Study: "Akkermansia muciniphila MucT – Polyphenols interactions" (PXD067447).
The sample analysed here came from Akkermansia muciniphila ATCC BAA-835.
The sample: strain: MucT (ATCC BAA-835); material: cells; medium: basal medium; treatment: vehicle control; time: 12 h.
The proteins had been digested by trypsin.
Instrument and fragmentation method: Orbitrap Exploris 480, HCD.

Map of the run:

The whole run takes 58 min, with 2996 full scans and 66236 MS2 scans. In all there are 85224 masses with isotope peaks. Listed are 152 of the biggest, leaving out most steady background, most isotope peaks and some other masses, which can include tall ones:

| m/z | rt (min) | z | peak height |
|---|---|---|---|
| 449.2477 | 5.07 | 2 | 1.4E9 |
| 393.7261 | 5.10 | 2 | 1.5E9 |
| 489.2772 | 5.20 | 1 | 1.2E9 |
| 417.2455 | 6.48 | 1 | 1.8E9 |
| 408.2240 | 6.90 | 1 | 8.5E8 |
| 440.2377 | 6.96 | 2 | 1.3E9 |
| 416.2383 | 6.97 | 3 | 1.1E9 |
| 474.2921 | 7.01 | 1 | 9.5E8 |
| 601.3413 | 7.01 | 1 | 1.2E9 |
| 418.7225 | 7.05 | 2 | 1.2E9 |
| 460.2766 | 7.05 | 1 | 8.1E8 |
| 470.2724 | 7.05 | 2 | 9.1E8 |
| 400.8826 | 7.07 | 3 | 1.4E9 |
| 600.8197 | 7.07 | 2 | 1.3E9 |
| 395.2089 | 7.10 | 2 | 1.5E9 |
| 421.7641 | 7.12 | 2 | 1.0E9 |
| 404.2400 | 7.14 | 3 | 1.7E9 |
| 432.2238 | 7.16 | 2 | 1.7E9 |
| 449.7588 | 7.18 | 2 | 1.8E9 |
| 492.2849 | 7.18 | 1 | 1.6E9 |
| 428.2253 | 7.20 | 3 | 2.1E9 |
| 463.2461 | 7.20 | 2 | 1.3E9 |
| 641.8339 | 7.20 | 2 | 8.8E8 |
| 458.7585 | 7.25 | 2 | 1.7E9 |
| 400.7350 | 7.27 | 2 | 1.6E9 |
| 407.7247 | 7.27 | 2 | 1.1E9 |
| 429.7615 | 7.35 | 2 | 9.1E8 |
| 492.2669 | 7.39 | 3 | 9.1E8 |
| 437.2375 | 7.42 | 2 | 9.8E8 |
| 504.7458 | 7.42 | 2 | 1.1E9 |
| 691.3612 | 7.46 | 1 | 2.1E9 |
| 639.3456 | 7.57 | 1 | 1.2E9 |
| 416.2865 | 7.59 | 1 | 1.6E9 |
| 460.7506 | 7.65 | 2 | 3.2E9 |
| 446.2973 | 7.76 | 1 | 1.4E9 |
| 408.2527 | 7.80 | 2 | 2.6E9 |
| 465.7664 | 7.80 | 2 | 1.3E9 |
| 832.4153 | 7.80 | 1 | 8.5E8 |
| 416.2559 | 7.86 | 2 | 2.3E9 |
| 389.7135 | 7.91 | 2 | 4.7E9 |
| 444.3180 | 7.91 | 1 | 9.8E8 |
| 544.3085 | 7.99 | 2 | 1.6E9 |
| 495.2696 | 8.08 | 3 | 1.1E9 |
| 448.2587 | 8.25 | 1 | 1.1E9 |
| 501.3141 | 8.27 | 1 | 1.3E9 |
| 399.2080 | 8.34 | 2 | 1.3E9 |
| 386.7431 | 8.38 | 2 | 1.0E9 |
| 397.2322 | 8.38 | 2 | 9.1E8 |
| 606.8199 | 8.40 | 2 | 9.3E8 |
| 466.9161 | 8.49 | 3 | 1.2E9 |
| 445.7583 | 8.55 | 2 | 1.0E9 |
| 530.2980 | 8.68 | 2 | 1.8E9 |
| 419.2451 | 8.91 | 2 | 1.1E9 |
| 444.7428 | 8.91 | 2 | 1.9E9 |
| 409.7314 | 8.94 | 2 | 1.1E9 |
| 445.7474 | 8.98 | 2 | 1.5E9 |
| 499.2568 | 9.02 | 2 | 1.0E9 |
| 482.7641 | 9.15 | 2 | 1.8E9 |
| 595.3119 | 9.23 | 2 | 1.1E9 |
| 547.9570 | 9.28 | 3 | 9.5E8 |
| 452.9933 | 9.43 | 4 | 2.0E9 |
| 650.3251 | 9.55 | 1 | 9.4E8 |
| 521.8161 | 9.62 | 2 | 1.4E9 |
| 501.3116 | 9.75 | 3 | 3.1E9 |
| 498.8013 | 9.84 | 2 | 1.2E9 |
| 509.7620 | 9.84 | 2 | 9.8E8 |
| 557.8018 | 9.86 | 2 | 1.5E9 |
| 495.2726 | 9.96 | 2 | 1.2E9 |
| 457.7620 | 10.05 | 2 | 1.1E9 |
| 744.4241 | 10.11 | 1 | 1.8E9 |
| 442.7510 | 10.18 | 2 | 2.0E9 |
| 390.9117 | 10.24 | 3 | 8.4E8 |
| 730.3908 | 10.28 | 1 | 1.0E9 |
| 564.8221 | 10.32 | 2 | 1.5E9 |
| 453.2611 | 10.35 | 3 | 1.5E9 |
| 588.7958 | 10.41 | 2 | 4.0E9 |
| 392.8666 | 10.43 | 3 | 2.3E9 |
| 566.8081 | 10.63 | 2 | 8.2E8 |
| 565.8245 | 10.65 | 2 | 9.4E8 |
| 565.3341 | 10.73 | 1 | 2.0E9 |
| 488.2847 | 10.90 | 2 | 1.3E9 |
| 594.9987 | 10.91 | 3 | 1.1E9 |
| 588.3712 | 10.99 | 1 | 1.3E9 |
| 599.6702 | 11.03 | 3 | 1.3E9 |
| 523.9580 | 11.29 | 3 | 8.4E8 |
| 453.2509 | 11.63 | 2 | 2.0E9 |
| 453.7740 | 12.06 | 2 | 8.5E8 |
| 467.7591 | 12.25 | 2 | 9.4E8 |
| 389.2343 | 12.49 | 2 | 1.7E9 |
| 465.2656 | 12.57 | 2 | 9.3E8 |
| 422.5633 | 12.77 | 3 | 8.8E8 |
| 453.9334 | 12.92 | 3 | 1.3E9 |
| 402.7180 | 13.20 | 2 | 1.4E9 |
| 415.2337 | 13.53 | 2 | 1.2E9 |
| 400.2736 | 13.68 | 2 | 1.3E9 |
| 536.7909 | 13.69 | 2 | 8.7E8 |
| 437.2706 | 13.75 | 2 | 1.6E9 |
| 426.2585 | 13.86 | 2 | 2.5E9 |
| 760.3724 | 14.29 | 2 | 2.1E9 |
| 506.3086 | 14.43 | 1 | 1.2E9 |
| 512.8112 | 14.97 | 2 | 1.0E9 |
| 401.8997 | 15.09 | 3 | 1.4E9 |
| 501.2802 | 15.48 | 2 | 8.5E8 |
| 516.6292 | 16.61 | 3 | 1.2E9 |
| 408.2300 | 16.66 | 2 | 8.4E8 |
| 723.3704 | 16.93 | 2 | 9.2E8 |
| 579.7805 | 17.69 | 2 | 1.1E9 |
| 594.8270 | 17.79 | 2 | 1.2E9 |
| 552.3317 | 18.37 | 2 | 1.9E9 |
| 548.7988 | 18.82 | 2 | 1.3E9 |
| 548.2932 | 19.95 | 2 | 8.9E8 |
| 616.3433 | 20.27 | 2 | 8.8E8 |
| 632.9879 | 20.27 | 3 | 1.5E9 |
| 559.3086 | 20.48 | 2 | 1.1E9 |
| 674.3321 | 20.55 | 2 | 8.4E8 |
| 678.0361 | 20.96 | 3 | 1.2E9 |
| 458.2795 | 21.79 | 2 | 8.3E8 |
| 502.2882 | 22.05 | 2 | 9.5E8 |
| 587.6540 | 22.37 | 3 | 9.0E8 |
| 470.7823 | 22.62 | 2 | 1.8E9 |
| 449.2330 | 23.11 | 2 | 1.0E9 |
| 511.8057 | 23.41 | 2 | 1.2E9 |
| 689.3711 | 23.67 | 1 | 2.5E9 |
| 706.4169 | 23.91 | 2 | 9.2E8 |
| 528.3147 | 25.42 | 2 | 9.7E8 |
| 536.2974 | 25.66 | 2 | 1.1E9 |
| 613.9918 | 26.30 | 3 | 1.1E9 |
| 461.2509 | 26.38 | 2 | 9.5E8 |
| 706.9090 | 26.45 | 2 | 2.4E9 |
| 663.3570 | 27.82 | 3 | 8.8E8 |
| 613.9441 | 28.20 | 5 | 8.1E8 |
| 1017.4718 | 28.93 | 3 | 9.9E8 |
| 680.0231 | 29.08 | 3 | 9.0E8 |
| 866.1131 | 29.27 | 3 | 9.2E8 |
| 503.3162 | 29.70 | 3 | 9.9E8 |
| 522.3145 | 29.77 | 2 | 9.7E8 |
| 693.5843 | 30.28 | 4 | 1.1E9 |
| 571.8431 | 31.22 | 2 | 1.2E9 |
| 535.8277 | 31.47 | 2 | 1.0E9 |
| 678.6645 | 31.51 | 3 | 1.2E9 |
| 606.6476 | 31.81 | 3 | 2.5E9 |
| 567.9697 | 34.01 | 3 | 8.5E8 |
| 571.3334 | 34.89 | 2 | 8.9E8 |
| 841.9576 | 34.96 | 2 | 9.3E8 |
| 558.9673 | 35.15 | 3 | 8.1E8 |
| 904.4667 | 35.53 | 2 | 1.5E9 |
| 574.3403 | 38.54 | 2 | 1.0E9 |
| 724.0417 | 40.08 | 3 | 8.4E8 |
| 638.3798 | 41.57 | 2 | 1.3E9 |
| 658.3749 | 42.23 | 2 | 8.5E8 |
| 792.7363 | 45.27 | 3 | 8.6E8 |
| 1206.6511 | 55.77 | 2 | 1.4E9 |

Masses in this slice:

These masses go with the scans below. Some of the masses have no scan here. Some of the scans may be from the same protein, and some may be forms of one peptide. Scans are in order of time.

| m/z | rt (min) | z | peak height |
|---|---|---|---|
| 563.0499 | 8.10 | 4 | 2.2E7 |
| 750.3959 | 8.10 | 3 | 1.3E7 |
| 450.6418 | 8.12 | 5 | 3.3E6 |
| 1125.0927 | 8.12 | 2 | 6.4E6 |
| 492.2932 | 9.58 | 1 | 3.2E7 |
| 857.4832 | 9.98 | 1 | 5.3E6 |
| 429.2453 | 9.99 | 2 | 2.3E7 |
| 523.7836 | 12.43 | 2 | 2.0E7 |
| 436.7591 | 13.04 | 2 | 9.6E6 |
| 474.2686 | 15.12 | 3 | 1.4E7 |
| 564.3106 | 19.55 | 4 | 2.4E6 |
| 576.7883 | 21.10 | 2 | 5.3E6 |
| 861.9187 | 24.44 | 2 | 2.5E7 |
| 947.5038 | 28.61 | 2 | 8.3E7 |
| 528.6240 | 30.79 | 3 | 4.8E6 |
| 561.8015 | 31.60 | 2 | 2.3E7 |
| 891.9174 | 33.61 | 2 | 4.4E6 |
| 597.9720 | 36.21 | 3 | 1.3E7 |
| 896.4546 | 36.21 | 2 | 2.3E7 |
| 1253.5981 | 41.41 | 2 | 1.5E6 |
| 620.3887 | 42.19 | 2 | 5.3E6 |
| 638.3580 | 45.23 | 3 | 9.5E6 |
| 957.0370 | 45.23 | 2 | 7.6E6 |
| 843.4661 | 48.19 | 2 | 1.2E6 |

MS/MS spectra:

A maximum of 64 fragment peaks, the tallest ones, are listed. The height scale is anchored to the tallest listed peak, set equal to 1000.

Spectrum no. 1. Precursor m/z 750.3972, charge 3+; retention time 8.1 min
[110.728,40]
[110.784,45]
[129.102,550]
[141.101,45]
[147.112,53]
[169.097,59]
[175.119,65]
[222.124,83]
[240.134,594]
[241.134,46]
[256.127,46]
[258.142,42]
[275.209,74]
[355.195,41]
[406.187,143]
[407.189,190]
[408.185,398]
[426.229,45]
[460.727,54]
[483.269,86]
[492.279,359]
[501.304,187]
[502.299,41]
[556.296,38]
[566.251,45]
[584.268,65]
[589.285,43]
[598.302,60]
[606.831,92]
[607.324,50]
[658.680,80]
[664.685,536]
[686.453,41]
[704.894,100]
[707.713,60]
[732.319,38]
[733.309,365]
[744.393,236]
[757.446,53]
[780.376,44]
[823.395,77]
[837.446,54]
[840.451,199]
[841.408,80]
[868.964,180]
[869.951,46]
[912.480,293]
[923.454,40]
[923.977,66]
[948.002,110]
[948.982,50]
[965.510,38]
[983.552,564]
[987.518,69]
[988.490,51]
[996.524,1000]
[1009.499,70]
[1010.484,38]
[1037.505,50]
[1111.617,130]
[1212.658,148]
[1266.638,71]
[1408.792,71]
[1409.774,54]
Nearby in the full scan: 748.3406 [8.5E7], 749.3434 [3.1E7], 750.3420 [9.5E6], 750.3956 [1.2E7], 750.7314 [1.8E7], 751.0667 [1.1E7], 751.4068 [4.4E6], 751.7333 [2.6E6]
Proposed peptide: EKPASGPSSPVTGAPEQKPEKK
Assignment confidence: confident, 99%
Source protein: Dihydrolipoyllysine-residue succinyltransferase (Amuc_1692, B2UM66)
Assignments: y1 (147.112), y2 (275.209), y4 (501.304), y6 (757.446), y8 (983.552), y8++ (492.279), y10 (1111.617), y11 (1212.658), y11++ (606.831), y13 (1408.792), y13++ (704.894), y16++ (840.451), y17++ (868.964), y18++ (912.480), y19++ (948.002), y20++ (996.524), y20+++ (664.685), b2 (258.142), b3 (355.195), b4 (426.229), b9 (841.408), b13++ (598.302), b14 (1266.638), b19++ (923.454), y1-H2O (129.102), y8-H2O++ (483.269), y20-H2O++ (987.518), b2-H2O (240.134), b3-H2O++ (169.097), b9-H2O (823.395), b10-H2O++ (460.727), b13-H2O++ (589.285), precursor-H2O+++ (744.393), internal PAS (256.127)

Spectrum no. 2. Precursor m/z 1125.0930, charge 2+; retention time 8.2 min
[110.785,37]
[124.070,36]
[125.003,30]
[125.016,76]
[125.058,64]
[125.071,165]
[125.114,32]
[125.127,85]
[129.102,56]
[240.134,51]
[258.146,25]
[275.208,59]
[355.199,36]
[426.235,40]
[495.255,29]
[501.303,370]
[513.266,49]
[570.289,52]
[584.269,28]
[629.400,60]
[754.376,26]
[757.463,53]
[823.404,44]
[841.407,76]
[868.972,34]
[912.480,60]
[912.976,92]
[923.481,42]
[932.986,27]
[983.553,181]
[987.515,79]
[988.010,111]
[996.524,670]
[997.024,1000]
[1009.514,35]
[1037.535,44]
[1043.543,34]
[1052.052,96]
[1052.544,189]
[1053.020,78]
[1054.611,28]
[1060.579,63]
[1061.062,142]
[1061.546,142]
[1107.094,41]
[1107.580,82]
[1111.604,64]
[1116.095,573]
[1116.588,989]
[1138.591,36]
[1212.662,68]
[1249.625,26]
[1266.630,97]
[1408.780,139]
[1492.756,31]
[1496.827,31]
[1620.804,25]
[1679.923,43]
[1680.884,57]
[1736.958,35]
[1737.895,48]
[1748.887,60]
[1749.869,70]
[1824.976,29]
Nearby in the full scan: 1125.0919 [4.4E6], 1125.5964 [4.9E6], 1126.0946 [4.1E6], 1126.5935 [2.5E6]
The same neutral mass as scan 1, in a different charge state and at about the same time. The peaks in common include that scan's y6, y8, y10, y11, y13, y17++, y18++ and y20++.
Proposed peptide: EKPASGPSSPVTGAPEQKPEKK
Assignment confidence: confident, 99%
Source protein: Dihydrolipoyllysine-residue succinyltransferase (Amuc_1692, B2UM66)
Assignments: y2 (275.208), y4 (501.303), y5 (629.400), y6 (757.463), y8 (983.553), y10 (1111.604), y11 (1212.662), y13 (1408.780), y16 (1679.923), y17++ (868.972), y18++ (912.480), y20++ (996.524), y21++ (1060.579), b2 (258.146), b3 (355.199), b4 (426.235), b5 (513.266), b6 (570.289), b8 (754.376), b9 (841.407), b11 (1037.535), b12 (1138.591), b14 (1266.630), b16 (1492.756), b17 (1620.804), b18 (1748.887), b19++ (923.481), b20++ (988.010), b21++ (1052.052), y1-H2O (129.102), y20-H2O++ (987.515), b2-H2O (240.134), b5-H2O (495.255), b9-H2O (823.404), b14-NH3 (1249.625), b21-NH3++ (1043.543), precursor-H2O++ (1116.095), precursor-NH3++ (1116.588), y18++ isotope (912.976), y20++ isotope (997.024), b21++ isotope (1052.544)

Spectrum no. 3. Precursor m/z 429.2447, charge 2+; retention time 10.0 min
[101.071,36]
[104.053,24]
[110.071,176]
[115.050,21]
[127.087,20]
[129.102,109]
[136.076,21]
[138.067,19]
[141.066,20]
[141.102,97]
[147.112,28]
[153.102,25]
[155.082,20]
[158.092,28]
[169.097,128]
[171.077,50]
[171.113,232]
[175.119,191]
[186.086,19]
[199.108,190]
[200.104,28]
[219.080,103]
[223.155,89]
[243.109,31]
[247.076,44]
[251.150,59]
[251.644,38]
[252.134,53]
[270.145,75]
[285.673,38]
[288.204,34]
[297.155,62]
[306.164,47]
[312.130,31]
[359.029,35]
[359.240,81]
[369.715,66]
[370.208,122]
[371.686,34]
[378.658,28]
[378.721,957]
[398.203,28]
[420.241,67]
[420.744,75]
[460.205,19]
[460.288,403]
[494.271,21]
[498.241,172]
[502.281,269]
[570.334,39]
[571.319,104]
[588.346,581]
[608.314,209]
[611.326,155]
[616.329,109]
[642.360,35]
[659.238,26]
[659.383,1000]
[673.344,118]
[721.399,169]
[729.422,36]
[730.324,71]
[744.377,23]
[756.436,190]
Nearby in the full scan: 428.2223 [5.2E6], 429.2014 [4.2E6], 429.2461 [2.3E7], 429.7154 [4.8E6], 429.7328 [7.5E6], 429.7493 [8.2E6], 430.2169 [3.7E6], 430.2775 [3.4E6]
Proposed peptide: TPAQTALR
Assignment confidence: confident, 99%
Source protein: 2,5-didehydrogluconate reductase (Amuc_1800, B2UN07)
Assignments: y1 (175.119), y2 (288.204), y3 (359.240), y4 (460.288), y5 (588.346), y6 (659.383), y7 (756.436), y7++ (378.721), b2 (199.108), b3 (270.145), b4 (398.203), y1-NH3 (158.092), y5-H2O (570.334), y5-NH3 (571.319), y5-H2O++ (285.673), y6-NH3 (642.360), y7-H2O++ (369.715), y7-NH3++ (370.208), b3-H2O (252.134), a2 (171.113), precursor-H2O++ (420.241), internal PA-CO (141.102), internal PA (169.097), internal AQ (200.104), internal PAQ (297.155), imm(Q) (101.071)
Further peaks fit a co-eluting peptide: GGAGNPVMR (2+), giving b2 (115.050), b3 (186.086), b4 (243.109), y4 (502.281), y6 (673.344), y7 (744.377)

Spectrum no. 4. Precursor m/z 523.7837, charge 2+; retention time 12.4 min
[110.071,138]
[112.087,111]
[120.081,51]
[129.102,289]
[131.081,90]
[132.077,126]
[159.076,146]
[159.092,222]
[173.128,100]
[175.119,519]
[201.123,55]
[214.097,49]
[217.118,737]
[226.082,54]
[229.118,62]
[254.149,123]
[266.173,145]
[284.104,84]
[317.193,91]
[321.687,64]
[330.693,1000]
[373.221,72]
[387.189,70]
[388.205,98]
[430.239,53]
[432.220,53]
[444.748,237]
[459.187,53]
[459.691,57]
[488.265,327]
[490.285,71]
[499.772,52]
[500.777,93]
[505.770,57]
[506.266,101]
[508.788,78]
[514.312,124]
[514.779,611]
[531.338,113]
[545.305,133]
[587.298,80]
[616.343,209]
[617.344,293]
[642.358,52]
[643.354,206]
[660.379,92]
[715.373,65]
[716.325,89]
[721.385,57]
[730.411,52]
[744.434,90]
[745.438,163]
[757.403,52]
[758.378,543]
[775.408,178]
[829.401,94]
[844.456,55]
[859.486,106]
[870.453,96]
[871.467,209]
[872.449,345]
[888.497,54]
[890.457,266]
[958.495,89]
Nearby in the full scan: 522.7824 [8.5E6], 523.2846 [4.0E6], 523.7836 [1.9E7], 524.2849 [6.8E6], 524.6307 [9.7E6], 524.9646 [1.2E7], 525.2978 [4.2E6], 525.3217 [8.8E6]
Proposed peptide: ASIDESLRR
Assignment confidence: confident, 99%
Source protein: 2,5-didehydrogluconate reductase (Amuc_1800, B2UN07)
Assignments: y1 (175.119), y4 (531.338), y4++ (266.173), y5 (660.379), y5++ (330.693), y6 (775.408), y6++ (388.205), y7 (888.497), y7++ (444.748), y8++ (488.265), b2 (159.076), b4 (387.189), b8 (872.449), y4-NH3 (514.312), y5-NH3 (643.354), y5-H2O++ (321.687), y6-H2O (757.403), y6-NH3 (758.378), y7-NH3 (871.467), y8-NH3 (958.495), b3-H2O (254.149), a2 (131.081), a8 (844.456), precursor-H2O++ (514.779), internal SI-CO (173.128), internal SI (201.123), internal ID (229.118), imm(R-NH3) (112.087)
Further peaks fit a co-eluting peptide: WNKALDAAR (2+), giving y3 (317.193), y4 (432.220), y5 (545.305), y6 (616.343), y7 (744.434), b8 (870.453)

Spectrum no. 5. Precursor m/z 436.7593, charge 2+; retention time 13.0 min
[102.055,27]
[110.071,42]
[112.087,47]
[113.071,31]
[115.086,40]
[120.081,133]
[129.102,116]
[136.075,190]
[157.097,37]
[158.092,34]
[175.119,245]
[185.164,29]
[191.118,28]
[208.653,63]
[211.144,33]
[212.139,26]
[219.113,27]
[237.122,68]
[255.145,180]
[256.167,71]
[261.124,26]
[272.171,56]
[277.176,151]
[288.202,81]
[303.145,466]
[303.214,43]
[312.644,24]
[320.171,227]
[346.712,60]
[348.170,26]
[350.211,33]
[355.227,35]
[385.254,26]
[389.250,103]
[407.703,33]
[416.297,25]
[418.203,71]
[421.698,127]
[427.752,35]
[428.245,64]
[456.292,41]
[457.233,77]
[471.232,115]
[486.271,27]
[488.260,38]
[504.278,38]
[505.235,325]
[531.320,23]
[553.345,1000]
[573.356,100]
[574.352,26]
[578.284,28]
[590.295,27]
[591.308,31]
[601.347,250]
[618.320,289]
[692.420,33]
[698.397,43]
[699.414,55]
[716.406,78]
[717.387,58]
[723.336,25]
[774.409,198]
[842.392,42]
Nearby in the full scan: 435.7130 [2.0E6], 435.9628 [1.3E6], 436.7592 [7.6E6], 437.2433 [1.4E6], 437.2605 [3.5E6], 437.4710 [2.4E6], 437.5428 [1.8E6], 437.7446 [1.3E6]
Proposed peptide: YRPALPR
Assignment confidence: confident, 99%
Source protein: Type-4 uracil-DNA glycosylase (Amuc_0551, B2UP19)
Assignments: y1 (175.119), y2 (272.171), y3 (385.254), y4 (456.292), y5 (553.345), y5++ (277.176), y6++ (355.227), b2 (320.171), b4 (488.260), b5 (601.347), b6 (698.397), y1-NH3 (158.092), y2-NH3 (255.145), y6-NH3 (692.420), y6-NH3++ (346.712), b2-NH3 (303.145), b4-NH3 (471.232), precursor-H2O++ (427.752), precursor-NH3++ (428.245), internal LP (211.144), imm(R-NH3) (112.087), imm(Y) (136.075)

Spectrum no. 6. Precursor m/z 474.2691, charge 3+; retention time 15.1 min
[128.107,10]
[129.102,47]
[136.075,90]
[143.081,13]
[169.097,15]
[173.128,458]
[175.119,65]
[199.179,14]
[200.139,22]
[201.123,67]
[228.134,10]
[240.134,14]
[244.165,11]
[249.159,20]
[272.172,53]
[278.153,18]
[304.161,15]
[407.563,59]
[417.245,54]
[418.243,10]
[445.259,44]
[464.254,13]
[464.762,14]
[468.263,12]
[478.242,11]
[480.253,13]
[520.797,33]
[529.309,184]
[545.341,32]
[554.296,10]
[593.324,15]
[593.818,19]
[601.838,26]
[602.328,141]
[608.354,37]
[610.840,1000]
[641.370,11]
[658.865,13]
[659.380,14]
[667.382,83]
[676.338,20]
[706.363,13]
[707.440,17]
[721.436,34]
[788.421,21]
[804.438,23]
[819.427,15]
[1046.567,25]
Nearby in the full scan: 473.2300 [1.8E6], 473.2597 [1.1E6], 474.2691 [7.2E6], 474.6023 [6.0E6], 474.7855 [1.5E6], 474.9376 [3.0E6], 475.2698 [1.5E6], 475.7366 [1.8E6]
Proposed peptide: SLYLRNEKLER
Assignment confidence: confident, 99%
Source protein: ApaG domain-containing protein (Amuc_1768, B2UMN0)
Assignments: y1 (175.119), y2 (304.161), y3 (417.245), y4 (545.341), y6 (788.421), y8++ (529.309), y9++ (610.840), y9+++ (407.563), y10++ (667.382), y10+++ (445.259), b2 (201.123), y7-NH3++ (464.254), y8-NH3++ (520.797), y9-H2O++ (601.838), y9-NH3++ (602.328), y10-NH3++ (658.865), a2 (173.128), precursor-H2O+++ (468.263), imm(Y) (136.075)

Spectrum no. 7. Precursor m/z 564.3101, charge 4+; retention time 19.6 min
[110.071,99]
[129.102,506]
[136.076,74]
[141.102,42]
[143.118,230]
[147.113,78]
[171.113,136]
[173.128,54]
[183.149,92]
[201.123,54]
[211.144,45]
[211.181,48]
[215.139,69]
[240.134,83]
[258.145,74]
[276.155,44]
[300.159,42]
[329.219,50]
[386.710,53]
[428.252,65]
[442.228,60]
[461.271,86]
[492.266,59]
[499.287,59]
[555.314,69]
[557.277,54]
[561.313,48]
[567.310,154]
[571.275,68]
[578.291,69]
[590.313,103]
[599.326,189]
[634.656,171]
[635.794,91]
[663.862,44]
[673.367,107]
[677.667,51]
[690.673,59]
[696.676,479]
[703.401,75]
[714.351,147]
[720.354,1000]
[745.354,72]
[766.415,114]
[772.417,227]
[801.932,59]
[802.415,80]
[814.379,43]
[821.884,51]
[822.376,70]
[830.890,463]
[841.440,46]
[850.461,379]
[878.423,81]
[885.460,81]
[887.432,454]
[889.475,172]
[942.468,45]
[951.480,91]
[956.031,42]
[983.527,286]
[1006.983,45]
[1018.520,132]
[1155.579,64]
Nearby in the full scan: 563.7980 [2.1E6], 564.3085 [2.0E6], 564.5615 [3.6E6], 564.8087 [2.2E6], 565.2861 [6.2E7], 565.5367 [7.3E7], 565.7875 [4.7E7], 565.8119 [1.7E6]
Proposed peptide: ISGSPLPASVYAKPAANETRPK
Assignment confidence: probable, 90%
Source protein: Type-4 uracil-DNA glycosylase (Amuc_0551, B2UP19)
Assignments: y1 (147.113), y9 (983.527), y9++ (492.266), y12++ (673.367), y14++ (766.415), y15++ (801.932), y16++ (850.461), y16+++ (567.310), b2 (201.123), b3 (258.145), b5 (442.228), b6 (555.314), y1-H2O (129.102), b3-H2O (240.134), a2 (173.128), imm(Y) (136.076)
Further peaks fit a co-eluting peptide: VAGEKLGNGNYHEWIEGKEK (4+), giving b2 (171.113), y2 (276.155), y4 (461.271), y5 (590.313), y6 (703.401), y7 (889.475), y8 (1018.520), y9 (1155.579)

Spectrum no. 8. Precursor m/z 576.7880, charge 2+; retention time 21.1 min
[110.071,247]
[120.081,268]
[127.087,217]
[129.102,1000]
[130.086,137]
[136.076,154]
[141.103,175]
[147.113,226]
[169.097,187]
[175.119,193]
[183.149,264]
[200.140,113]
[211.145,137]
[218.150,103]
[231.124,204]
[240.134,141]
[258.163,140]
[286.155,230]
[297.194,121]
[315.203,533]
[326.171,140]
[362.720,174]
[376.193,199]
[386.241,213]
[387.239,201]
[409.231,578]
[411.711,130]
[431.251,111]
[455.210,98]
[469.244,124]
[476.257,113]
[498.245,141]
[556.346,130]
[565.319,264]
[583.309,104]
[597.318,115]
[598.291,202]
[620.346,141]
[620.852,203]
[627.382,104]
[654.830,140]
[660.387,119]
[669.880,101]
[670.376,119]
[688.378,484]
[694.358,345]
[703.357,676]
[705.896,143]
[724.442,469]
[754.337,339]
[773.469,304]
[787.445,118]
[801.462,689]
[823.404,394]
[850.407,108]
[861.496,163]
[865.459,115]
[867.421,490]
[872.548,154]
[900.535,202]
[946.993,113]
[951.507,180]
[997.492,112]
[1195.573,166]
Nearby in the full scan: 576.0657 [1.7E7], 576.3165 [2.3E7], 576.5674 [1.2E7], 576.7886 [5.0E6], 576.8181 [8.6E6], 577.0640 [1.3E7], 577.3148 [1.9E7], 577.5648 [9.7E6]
Proposed peptide: VWISNGGYEK
Assignment confidence: probable, 90%
Source protein: 2,5-didehydrogluconate reductase (Amuc_1800, B2UN07)
Assignments: y1 (147.113), y7 (754.337), y8 (867.421), b2 (286.155), y1-H2O (129.102), y1-NH3 (130.086), y8-NH3 (850.407), a2 (258.163), imm(Y) (136.076)
Further peaks fit a co-eluting peptide: IASRPYIVPLDEKEEGVPHR (4+), giving y1 (175.119), y3 (409.231), y5 (565.319), b6 (688.378), y6 (694.358), b7 (801.462), y7 (823.404), b8 (900.535), y8 (951.507), y10 (1195.573)

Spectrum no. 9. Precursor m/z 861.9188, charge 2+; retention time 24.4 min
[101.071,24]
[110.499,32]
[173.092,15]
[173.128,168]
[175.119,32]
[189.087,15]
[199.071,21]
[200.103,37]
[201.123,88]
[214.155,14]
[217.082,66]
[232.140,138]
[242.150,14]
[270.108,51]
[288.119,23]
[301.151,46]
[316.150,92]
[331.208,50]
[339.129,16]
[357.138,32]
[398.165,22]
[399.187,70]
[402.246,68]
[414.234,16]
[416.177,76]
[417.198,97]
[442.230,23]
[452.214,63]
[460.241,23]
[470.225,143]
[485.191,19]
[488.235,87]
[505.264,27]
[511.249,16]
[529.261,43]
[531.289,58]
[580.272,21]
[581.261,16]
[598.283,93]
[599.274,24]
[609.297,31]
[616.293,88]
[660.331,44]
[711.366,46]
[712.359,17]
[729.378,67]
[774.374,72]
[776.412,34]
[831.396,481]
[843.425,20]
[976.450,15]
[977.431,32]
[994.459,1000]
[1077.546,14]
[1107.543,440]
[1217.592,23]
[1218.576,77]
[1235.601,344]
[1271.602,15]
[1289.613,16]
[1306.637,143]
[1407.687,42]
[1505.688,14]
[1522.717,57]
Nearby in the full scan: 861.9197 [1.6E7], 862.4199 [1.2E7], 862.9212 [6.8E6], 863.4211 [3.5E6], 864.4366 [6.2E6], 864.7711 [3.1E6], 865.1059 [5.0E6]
Proposed peptide: SIDTAQIYGNEEAVGR
Assignment confidence: confident, 99%
Source protein: 2,5-didehydrogluconate reductase (Amuc_1800, B2UN07)
Assignments: y1 (175.119), y2 (232.140), y3 (331.208), y4 (402.246), y5 (531.289), y6 (660.331), y7 (774.374), y8 (831.396), y9 (994.459), y10 (1107.543), y11 (1235.601), y12 (1306.637), y13 (1407.687), y14 (1522.717), b2 (201.123), b3 (316.150), b4 (417.198), b5 (488.235), b6 (616.293), b7 (729.378), y9-H2O (976.450), y9-NH3 (977.431), y11-H2O (1217.592), y11-NH3 (1218.576), y11-H2O++ (609.297), y12-NH3 (1289.613), y14-NH3 (1505.688), b4-H2O (399.187), b5-H2O (470.225), b6-H2O (598.283), b7-H2O (711.366), a2 (173.128), a5 (460.241), internal TA (173.092), internal DT-CO (189.087), internal DT-H2O (199.071), internal AQ (200.103), internal QI-CO (214.155), internal DT (217.082), internal QI (242.150), internal DTA-H2O (270.108), internal DTA (288.119), internal TAQ (301.151), internal TAQI (414.234), internal DTAQ (416.177), imm(Q) (101.071)

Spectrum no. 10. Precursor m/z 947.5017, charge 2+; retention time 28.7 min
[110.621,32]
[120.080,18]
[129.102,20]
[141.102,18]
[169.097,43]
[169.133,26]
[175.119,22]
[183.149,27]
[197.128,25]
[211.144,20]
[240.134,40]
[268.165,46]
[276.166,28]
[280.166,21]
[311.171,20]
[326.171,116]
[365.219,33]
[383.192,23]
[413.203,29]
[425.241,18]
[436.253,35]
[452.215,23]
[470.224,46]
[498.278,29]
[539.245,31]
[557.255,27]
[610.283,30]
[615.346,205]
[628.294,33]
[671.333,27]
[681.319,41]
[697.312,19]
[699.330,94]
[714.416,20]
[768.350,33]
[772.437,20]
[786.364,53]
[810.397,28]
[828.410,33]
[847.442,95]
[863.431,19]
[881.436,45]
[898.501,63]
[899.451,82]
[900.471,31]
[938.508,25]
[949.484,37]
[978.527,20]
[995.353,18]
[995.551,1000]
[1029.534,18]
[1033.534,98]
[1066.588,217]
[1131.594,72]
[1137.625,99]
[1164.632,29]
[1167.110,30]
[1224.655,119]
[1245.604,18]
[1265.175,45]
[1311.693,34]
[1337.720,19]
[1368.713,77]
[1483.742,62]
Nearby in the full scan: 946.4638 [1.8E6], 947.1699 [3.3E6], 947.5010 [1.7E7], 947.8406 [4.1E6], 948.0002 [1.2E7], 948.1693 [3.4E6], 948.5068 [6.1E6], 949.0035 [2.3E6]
Proposed peptide: ISPLDGSSAAPPSVPLETR
Assignment confidence: confident, 99%
Source protein: Dihydrolipoyllysine-residue succinyltransferase (Amuc_1692, B2UM66)
Assignments: y1 (175.119), y2 (276.166), y5 (615.346), y6 (714.416), y8 (898.501), y9 (995.551), y9++ (498.278), y10 (1066.588), y11 (1137.625), y12 (1224.655), y13 (1311.693), y14 (1368.713), y15 (1483.742), y17++ (847.442), b9 (828.410), b10 (899.451), y9-NH3 (978.527), b3-H2O (280.166), b9-H2O (810.397), b10-H2O (881.436), internal AP-CO (141.102), internal AP (169.097), internal VP-CO (169.133), internal PL-CO (183.149), internal VP (197.128), internal PL (211.144), internal PLD (326.171), internal PLDG (383.192), internal SPLD (413.203), internal PLDGS (470.224), internal PLDGSS (557.255)
Further peaks fit a co-eluting peptide: AAPAPVAPVPAPAKNELTDEQAEAIAAAR (3+), giving b3 (240.134), b4 (311.171), y8 (772.437), y10 (1029.534), y12 (1245.604)

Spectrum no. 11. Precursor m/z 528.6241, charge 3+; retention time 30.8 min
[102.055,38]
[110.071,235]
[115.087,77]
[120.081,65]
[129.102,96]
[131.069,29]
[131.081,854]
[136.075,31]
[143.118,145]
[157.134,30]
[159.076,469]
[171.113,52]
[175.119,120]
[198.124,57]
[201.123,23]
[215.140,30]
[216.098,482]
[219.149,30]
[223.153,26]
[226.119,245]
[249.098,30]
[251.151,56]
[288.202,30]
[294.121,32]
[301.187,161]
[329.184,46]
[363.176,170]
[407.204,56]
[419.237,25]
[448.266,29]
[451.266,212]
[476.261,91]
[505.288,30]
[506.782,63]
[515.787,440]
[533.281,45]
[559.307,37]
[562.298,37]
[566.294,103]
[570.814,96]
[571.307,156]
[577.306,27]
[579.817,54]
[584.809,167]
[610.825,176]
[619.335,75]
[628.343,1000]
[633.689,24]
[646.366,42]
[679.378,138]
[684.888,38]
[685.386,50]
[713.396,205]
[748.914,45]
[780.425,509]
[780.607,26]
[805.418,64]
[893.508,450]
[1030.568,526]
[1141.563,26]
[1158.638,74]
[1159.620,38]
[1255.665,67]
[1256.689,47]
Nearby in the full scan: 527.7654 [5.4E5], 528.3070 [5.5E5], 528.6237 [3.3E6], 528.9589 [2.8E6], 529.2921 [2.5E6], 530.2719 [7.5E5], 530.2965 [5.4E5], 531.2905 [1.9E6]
Proposed peptide: SAGLPQHLTLDYLR
Assignment confidence: confident, 99%
Source protein: Type-4 uracil-DNA glycosylase (Amuc_0551, B2UP19)
Assignments: y1 (175.119), y2 (288.202), y3 (451.266), y4 (566.294), y5 (679.378), y6 (780.425), y7 (893.508), y8 (1030.568), y8++ (515.787), y9++ (579.817), y10++ (628.343), y11++ (684.888), y12++ (713.396), y13++ (748.914), b2 (159.076), b3 (216.098), b4 (329.184), y8-H2O++ (506.782), y9-H2O++ (570.814), y9-NH3++ (571.307), y10-H2O++ (619.335), a2 (131.081), a4 (301.187), internal GL-CO (143.118), internal GL (171.113), internal PQ-CO (198.124), internal LT (215.140), internal HL-CO (223.153), internal PQ (226.119), internal HL (251.151), internal PQH (363.176), internal LPQH (476.261), internal PQHLT (577.306), imm(H) (110.071), imm(Y) (136.075), y11++ isotope (685.386)

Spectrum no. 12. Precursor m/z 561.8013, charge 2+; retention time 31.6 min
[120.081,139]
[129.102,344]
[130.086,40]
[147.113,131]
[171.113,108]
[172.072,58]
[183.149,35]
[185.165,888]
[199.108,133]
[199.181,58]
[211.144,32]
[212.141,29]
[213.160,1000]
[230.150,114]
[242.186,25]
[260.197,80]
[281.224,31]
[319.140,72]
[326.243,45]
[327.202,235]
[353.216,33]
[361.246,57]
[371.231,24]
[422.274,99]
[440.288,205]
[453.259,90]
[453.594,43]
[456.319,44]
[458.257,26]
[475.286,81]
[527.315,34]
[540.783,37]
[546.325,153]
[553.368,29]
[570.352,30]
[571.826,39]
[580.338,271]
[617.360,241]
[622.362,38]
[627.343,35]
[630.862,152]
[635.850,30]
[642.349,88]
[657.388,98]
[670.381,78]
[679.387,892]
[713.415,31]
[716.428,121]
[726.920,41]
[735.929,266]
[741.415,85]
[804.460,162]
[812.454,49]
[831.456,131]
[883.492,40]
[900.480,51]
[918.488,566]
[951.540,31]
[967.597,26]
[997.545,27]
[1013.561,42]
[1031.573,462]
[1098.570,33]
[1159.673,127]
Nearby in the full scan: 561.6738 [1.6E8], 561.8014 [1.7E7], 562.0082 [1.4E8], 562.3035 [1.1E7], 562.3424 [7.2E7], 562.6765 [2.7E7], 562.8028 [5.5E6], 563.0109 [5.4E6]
Proposed peptide: NGFFSNPVLK
Assignment confidence: probable, 90%
Source protein: 2,5-didehydrogluconate reductase (Amuc_1800, B2UN07)
Assignments: y1 (147.113), y2 (260.197), y4 (456.319), y5 (570.352), y6 (657.388), y7 (804.460), y8 (951.540), b2 (172.072), b3 (319.140), y1-H2O (129.102), y1-NH3 (130.086), y2-H2O (242.186), imm(F) (120.081)
Further peaks fit a co-eluting peptide: VLIPTKLSDVAANTLK (3+), giving b2 (213.160), b3 (326.243), y3 (361.246), y4 (475.286), y5 (546.325), y6 (617.360), y7 (716.428), y8 (831.456), y9 (918.488), y10 (1031.573), y11 (1159.673)

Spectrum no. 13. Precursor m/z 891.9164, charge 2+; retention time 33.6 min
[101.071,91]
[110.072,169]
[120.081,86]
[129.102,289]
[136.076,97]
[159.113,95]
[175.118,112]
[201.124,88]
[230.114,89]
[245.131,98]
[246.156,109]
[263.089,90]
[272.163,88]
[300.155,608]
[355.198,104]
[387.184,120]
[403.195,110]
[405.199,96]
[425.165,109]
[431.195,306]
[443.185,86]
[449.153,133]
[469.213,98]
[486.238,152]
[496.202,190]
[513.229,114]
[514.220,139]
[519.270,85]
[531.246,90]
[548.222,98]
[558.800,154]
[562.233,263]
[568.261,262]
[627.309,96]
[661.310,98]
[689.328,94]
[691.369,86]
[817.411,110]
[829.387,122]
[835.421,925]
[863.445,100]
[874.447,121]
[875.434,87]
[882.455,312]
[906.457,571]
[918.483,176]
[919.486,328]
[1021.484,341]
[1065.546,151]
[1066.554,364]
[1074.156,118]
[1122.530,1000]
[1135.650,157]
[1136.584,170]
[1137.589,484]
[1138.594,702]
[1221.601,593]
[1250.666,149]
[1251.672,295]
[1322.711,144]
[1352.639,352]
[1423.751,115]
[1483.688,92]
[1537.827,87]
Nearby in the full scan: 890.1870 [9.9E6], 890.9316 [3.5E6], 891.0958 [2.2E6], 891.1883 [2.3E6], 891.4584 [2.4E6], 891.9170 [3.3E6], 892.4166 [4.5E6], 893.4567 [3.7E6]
Proposed peptide: ADIMMVTDAPGLYEEK
Assignment confidence: confident, 99%
Source protein: Type-4 uracil-DNA glycosylase (Amuc_0551, B2UP19)
Assignments: y3 (405.199), y4 (568.261), y7 (835.421), y8 (906.457), y9 (1021.484), y10 (1122.530), y11 (1221.601), y12 (1352.639), y13 (1483.688), b3 (300.155), b4 (431.195), b5 (562.233), b6 (661.310), y1-H2O (129.102), y3-H2O (387.184), y7-H2O (817.411), a3 (272.163), internal VT (201.124), internal IM (245.131), internal MM (263.089), imm(Y) (136.076)

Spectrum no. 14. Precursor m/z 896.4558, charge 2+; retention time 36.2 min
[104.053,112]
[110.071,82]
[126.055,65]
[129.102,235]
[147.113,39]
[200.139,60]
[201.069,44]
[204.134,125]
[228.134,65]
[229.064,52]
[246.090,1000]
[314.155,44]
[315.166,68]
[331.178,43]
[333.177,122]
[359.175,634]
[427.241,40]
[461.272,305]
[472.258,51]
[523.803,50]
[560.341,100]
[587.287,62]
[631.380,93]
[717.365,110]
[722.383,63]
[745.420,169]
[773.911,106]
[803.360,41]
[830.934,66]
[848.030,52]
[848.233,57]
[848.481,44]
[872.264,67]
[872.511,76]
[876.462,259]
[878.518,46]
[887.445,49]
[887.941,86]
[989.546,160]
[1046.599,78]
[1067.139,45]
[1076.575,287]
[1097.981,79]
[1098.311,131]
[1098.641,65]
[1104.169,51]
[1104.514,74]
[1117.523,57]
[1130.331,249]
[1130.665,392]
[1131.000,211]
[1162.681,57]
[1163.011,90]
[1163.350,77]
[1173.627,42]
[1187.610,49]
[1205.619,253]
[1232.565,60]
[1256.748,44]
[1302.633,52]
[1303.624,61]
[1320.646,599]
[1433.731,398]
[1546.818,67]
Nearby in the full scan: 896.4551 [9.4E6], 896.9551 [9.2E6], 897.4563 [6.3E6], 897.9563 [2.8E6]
Proposed peptide: MAGVIERNGSWTAIMR
Assignment confidence: probable, 90%
Source protein: Tyr recombinase domain-containing protein (CXU22_03590, A0A2N8HF39)
Assignments: y11 (1320.646), y12 (1433.731), y12++ (717.365), y15++ (830.934), b4 (359.175), b5 (472.258), b12 (1302.633), y11-NH3 (1303.624), a4 (331.178), precursor-H2O++ (887.445), precursor-NH3++ (887.941), internal AGV (228.134), imm(M) (104.053)

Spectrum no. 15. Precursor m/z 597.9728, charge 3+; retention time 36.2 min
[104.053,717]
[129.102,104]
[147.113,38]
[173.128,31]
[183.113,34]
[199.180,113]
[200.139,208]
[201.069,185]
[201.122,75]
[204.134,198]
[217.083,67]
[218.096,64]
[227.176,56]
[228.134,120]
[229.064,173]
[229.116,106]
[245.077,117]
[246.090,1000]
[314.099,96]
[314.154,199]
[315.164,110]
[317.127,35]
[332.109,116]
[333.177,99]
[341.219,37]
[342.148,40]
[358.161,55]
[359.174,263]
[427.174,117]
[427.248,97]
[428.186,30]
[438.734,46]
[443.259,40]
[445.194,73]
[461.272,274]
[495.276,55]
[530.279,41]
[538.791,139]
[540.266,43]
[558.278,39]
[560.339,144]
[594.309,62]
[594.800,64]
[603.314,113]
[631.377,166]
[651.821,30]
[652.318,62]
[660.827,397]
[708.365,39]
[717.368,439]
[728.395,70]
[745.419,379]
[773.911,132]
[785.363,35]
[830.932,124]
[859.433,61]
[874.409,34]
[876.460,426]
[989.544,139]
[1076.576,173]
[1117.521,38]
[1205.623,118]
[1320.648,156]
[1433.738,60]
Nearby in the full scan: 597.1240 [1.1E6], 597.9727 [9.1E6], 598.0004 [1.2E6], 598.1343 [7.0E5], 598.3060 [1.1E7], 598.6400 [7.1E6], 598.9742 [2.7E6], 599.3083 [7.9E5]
Same neutral mass as scan 14, at another charge and at about the same time. Recurring here: scan 14's b4, y11, y12, y12++ and y15++.
Proposed peptide: MAGVIERNGSWTAIMR
Assignment confidence: probable, 90%
Source protein: Tyr recombinase domain-containing protein (CXU22_03590, A0A2N8HF39)
Assignments: y11 (1320.648), y11++ (660.827), y12 (1433.738), y12++ (717.368), y15++ (830.932), b4 (359.174), b12++ (651.821), y11-NH3++ (652.318), y12-H2O++ (708.365), internal AGV (228.134), internal AGVI (341.219), imm(M) (104.053)

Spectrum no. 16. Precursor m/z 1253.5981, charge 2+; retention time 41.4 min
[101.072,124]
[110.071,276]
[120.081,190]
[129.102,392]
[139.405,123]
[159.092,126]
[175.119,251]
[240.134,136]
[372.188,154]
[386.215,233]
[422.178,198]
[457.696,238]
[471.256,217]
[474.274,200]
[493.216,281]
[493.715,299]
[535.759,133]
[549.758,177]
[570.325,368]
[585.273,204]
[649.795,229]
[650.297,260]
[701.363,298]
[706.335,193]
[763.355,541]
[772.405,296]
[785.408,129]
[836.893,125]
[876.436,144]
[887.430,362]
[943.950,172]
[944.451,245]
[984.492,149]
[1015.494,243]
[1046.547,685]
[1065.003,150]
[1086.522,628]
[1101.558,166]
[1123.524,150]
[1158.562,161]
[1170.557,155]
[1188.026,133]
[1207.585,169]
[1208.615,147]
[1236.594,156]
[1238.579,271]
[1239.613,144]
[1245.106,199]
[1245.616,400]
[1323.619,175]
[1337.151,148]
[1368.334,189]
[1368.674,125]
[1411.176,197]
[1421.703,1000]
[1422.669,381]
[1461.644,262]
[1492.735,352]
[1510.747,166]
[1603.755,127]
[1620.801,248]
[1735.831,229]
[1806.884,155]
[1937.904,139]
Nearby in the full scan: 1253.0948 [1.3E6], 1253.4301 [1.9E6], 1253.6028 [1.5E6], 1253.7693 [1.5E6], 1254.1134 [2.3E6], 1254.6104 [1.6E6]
Proposed peptide: no peptide assigned

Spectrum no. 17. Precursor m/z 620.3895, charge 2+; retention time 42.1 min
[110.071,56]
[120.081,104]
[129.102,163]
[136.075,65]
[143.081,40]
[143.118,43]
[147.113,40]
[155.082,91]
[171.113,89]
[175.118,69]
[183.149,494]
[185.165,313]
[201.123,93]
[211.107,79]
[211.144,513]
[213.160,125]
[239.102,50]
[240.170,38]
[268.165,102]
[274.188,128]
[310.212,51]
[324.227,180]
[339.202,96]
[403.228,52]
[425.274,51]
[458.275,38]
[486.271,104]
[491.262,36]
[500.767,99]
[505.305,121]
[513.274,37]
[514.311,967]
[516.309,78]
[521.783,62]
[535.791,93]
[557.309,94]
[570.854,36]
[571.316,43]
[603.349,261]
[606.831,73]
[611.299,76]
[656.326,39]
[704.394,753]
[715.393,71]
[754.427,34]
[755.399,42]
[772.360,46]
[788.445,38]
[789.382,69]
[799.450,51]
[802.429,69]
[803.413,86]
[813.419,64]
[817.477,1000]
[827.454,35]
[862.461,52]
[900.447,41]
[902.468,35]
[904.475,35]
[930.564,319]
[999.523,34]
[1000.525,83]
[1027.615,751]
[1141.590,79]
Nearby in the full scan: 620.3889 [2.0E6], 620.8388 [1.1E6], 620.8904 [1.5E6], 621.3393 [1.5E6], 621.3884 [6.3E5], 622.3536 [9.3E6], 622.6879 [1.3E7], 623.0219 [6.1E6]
Proposed peptide: VLPLLTSLEVR
Assignment confidence: confident, 99%
Source protein: ApaG domain-containing protein (Amuc_1768, B2UMN0)
Assignments: y1 (175.118), y2 (274.188), y3 (403.228), y4 (516.309), y5 (603.349), y6 (704.394), y7 (817.477), y8 (930.564), y9 (1027.615), y9++ (514.311), y10++ (570.854), b2 (213.160), b3 (310.212), y9-H2O++ (505.305), a2 (185.165), internal LP-CO (183.149), internal SL (201.123), internal LP (211.144), internal LPL (324.227), internal PLLT (425.274)

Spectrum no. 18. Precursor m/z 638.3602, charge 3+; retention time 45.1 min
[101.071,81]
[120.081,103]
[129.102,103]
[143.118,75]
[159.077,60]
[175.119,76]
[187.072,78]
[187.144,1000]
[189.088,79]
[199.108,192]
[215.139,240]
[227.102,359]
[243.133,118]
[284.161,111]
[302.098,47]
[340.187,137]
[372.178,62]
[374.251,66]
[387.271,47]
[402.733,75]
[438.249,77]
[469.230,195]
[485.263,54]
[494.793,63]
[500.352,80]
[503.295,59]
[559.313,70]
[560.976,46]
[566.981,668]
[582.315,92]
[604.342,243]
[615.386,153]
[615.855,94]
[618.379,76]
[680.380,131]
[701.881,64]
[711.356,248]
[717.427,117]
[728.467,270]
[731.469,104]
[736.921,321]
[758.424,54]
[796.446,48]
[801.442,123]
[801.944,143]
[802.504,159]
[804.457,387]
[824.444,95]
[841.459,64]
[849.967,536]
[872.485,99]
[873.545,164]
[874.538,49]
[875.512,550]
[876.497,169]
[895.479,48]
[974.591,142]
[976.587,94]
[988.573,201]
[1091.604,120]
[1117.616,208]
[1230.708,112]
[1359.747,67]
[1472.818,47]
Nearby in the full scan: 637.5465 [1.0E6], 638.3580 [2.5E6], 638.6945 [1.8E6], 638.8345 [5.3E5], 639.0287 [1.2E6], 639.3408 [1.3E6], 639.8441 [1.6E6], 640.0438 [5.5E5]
Proposed peptide: TLPELELELASLTEKAR
Assignment confidence: confident, 99%
Source protein: Dihydrolipoyllysine-residue succinyltransferase (Amuc_1692, B2UM66)
Assignments: y1 (175.119), y3 (374.251), y4 (503.295), y5 (604.342), y6 (717.427), y7 (804.457), y7++ (402.733), y8++ (438.249), y9 (988.573), y9++ (494.793), y10 (1117.616), y10++ (559.313), y11 (1230.708), y11++ (615.855), y12 (1359.747), y12++ (680.380), y13 (1472.818), y13++ (736.921), y14++ (801.442), y15++ (849.967), y15+++ (566.981), b2 (215.139), b7 (796.446), y15-NH3++ (841.459), b10-H2O (1091.604), a2 (187.144), internal AS (159.077), internal PE-CO (199.108), internal PE (227.102), internal EL (243.133), internal LPE (340.187), internal ELE (372.178), internal PELE (469.230), internal ELEL (485.263), internal PELEL (582.315), internal PELELE (711.356), y14++ isotope (801.944)

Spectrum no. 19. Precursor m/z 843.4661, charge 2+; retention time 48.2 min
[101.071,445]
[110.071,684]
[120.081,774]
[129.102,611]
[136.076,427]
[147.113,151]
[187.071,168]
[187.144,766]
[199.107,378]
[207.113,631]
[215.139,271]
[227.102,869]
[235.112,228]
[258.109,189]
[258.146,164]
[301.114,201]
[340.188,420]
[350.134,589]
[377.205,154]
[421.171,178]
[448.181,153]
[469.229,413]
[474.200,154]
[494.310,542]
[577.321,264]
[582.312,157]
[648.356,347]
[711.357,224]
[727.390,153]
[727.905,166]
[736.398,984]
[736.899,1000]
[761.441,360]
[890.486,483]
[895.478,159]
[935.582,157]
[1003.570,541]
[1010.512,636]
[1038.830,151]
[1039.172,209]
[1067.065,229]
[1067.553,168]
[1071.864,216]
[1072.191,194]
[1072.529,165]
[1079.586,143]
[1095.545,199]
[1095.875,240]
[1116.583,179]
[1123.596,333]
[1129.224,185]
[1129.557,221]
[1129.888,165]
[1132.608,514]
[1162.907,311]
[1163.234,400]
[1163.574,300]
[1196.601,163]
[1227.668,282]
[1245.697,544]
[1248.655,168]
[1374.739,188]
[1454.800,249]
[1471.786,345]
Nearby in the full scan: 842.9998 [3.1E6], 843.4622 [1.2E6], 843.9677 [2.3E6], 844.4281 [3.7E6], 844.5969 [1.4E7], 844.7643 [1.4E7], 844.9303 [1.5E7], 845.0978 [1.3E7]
Compared with scan 18, this peptide measures about 227.14 Da lighter. The peaks in common include scan 18's b2. Moved by the same mass: that scan's y3 to 147.113 (y1 here), y5 to 377.205 (y3 here), y7 to 577.321 (y5 here), y9 to 761.441 (y7 here), y10 to 890.486 (y8 here).
Proposed peptide: TLPELELELASLTEK
Assignment confidence: confident, 99%
Source protein: Dihydrolipoyllysine-residue succinyltransferase (Amuc_1692, B2UM66)
Assignments: y1 (147.113), y3 (377.205), y5 (577.321), y6 (648.356), y7 (761.441), y8 (890.486), y9 (1003.570), y10 (1132.608), y11 (1245.697), y12 (1374.739), y13 (1471.786), y13++ (736.398), b2 (215.139), y1-H2O (129.102), y2-H2O (258.146), y13-H2O++ (727.390), a2 (187.144), internal LPE (340.188), internal PELE (469.229), internal PELEL (582.312), internal PELELE (711.357), y13++ isotope (736.899)

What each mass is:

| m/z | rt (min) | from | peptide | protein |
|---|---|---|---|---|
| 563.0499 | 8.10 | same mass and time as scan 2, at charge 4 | EKPASGPSSPVTGAPEQKPEKK | Dihydrolipoyllysine-residue succinyltransferase (B2UM66) |
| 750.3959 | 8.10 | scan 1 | EKPASGPSSPVTGAPEQKPEKK | Dihydrolipoyllysine-residue succinyltransferase (B2UM66) |
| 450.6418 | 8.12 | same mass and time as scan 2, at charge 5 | EKPASGPSSPVTGAPEQKPEKK | Dihydrolipoyllysine-residue succinyltransferase (B2UM66) |
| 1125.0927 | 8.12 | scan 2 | EKPASGPSSPVTGAPEQKPEKK | Dihydrolipoyllysine-residue succinyltransferase (B2UM66) |
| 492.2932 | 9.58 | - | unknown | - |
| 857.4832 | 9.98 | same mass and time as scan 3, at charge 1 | TPAQTALR | 2,5-didehydrogluconate reductase (B2UN07) |
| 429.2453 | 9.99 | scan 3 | TPAQTALR | 2,5-didehydrogluconate reductase (B2UN07) |
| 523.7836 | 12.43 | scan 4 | ASIDESLRR | 2,5-didehydrogluconate reductase (B2UN07) |
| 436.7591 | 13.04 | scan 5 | YRPALPR | Type-4 uracil-DNA glycosylase (B2UP19) |
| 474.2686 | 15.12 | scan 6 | SLYLRNEKLER | ApaG domain-containing protein (B2UMN0) |
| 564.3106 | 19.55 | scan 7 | ISGSPLPASVYAKPAANETRPK | Type-4 uracil-DNA glycosylase (B2UP19) |
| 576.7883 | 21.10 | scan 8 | VWISNGGYEK | 2,5-didehydrogluconate reductase (B2UN07) |
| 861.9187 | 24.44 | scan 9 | SIDTAQIYGNEEAVGR | 2,5-didehydrogluconate reductase (B2UN07) |
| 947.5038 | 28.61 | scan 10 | ISPLDGSSAAPPSVPLETR | Dihydrolipoyllysine-residue succinyltransferase (B2UM66) |
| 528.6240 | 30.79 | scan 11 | SAGLPQHLTLDYLR | Type-4 uracil-DNA glycosylase (B2UP19) |
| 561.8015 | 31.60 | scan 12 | NGFFSNPVLK | 2,5-didehydrogluconate reductase (B2UN07) |
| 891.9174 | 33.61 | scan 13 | ADIMMVTDAPGLYEEK | Type-4 uracil-DNA glycosylase (B2UP19) |
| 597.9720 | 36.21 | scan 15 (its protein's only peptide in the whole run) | MAGVIERNGSWTAIMR | Tyr recombinase domain-containing protein (A0A2N8HF39) (rests on one peptide) |
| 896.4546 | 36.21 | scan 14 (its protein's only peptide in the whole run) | MAGVIERNGSWTAIMR | Tyr recombinase domain-containing protein (A0A2N8HF39) (rests on one peptide) |
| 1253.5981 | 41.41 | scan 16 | unknown | - |
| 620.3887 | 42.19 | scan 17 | VLPLLTSLEVR | ApaG domain-containing protein (B2UMN0) |
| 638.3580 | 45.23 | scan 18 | TLPELELELASLTEKAR | Dihydrolipoyllysine-residue succinyltransferase (B2UM66) |
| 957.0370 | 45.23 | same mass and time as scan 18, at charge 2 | TLPELELELASLTEKAR | Dihydrolipoyllysine-residue succinyltransferase (B2UM66) |
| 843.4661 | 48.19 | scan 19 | TLPELELELASLTEK | Dihydrolipoyllysine-residue succinyltransferase (B2UM66) |

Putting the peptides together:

- Scans 1, 2, 10, 18 and 19: 4 peptides of Dihydrolipoyllysine-residue succinyltransferase (Amuc_1692, B2UM66). These scans cover residues 74-114 and 252-268 of its 363 residues.
- Scans 3, 4, 8, 9 and 12: 5 peptides of 2,5-didehydrogluconate reductase (Amuc_1800, B2UN07). These scans cover residues 42-57, 75-84, 87-95, 191-200 and 209-216 of its 282 residues.
- Scans 5, 7, 11 and 13: 4 peptides of Type-4 uracil-DNA glycosylase (Amuc_0551, B2UP19). These scans cover residues 2-15, 45-66, 154-169 and 204-210 of its 324 residues.
- Scans 6 and 17: 2 peptides of ApaG domain-containing protein (Amuc_1768, B2UMN0). These scans cover residues 2-12 and 17-27 of its 125 residues.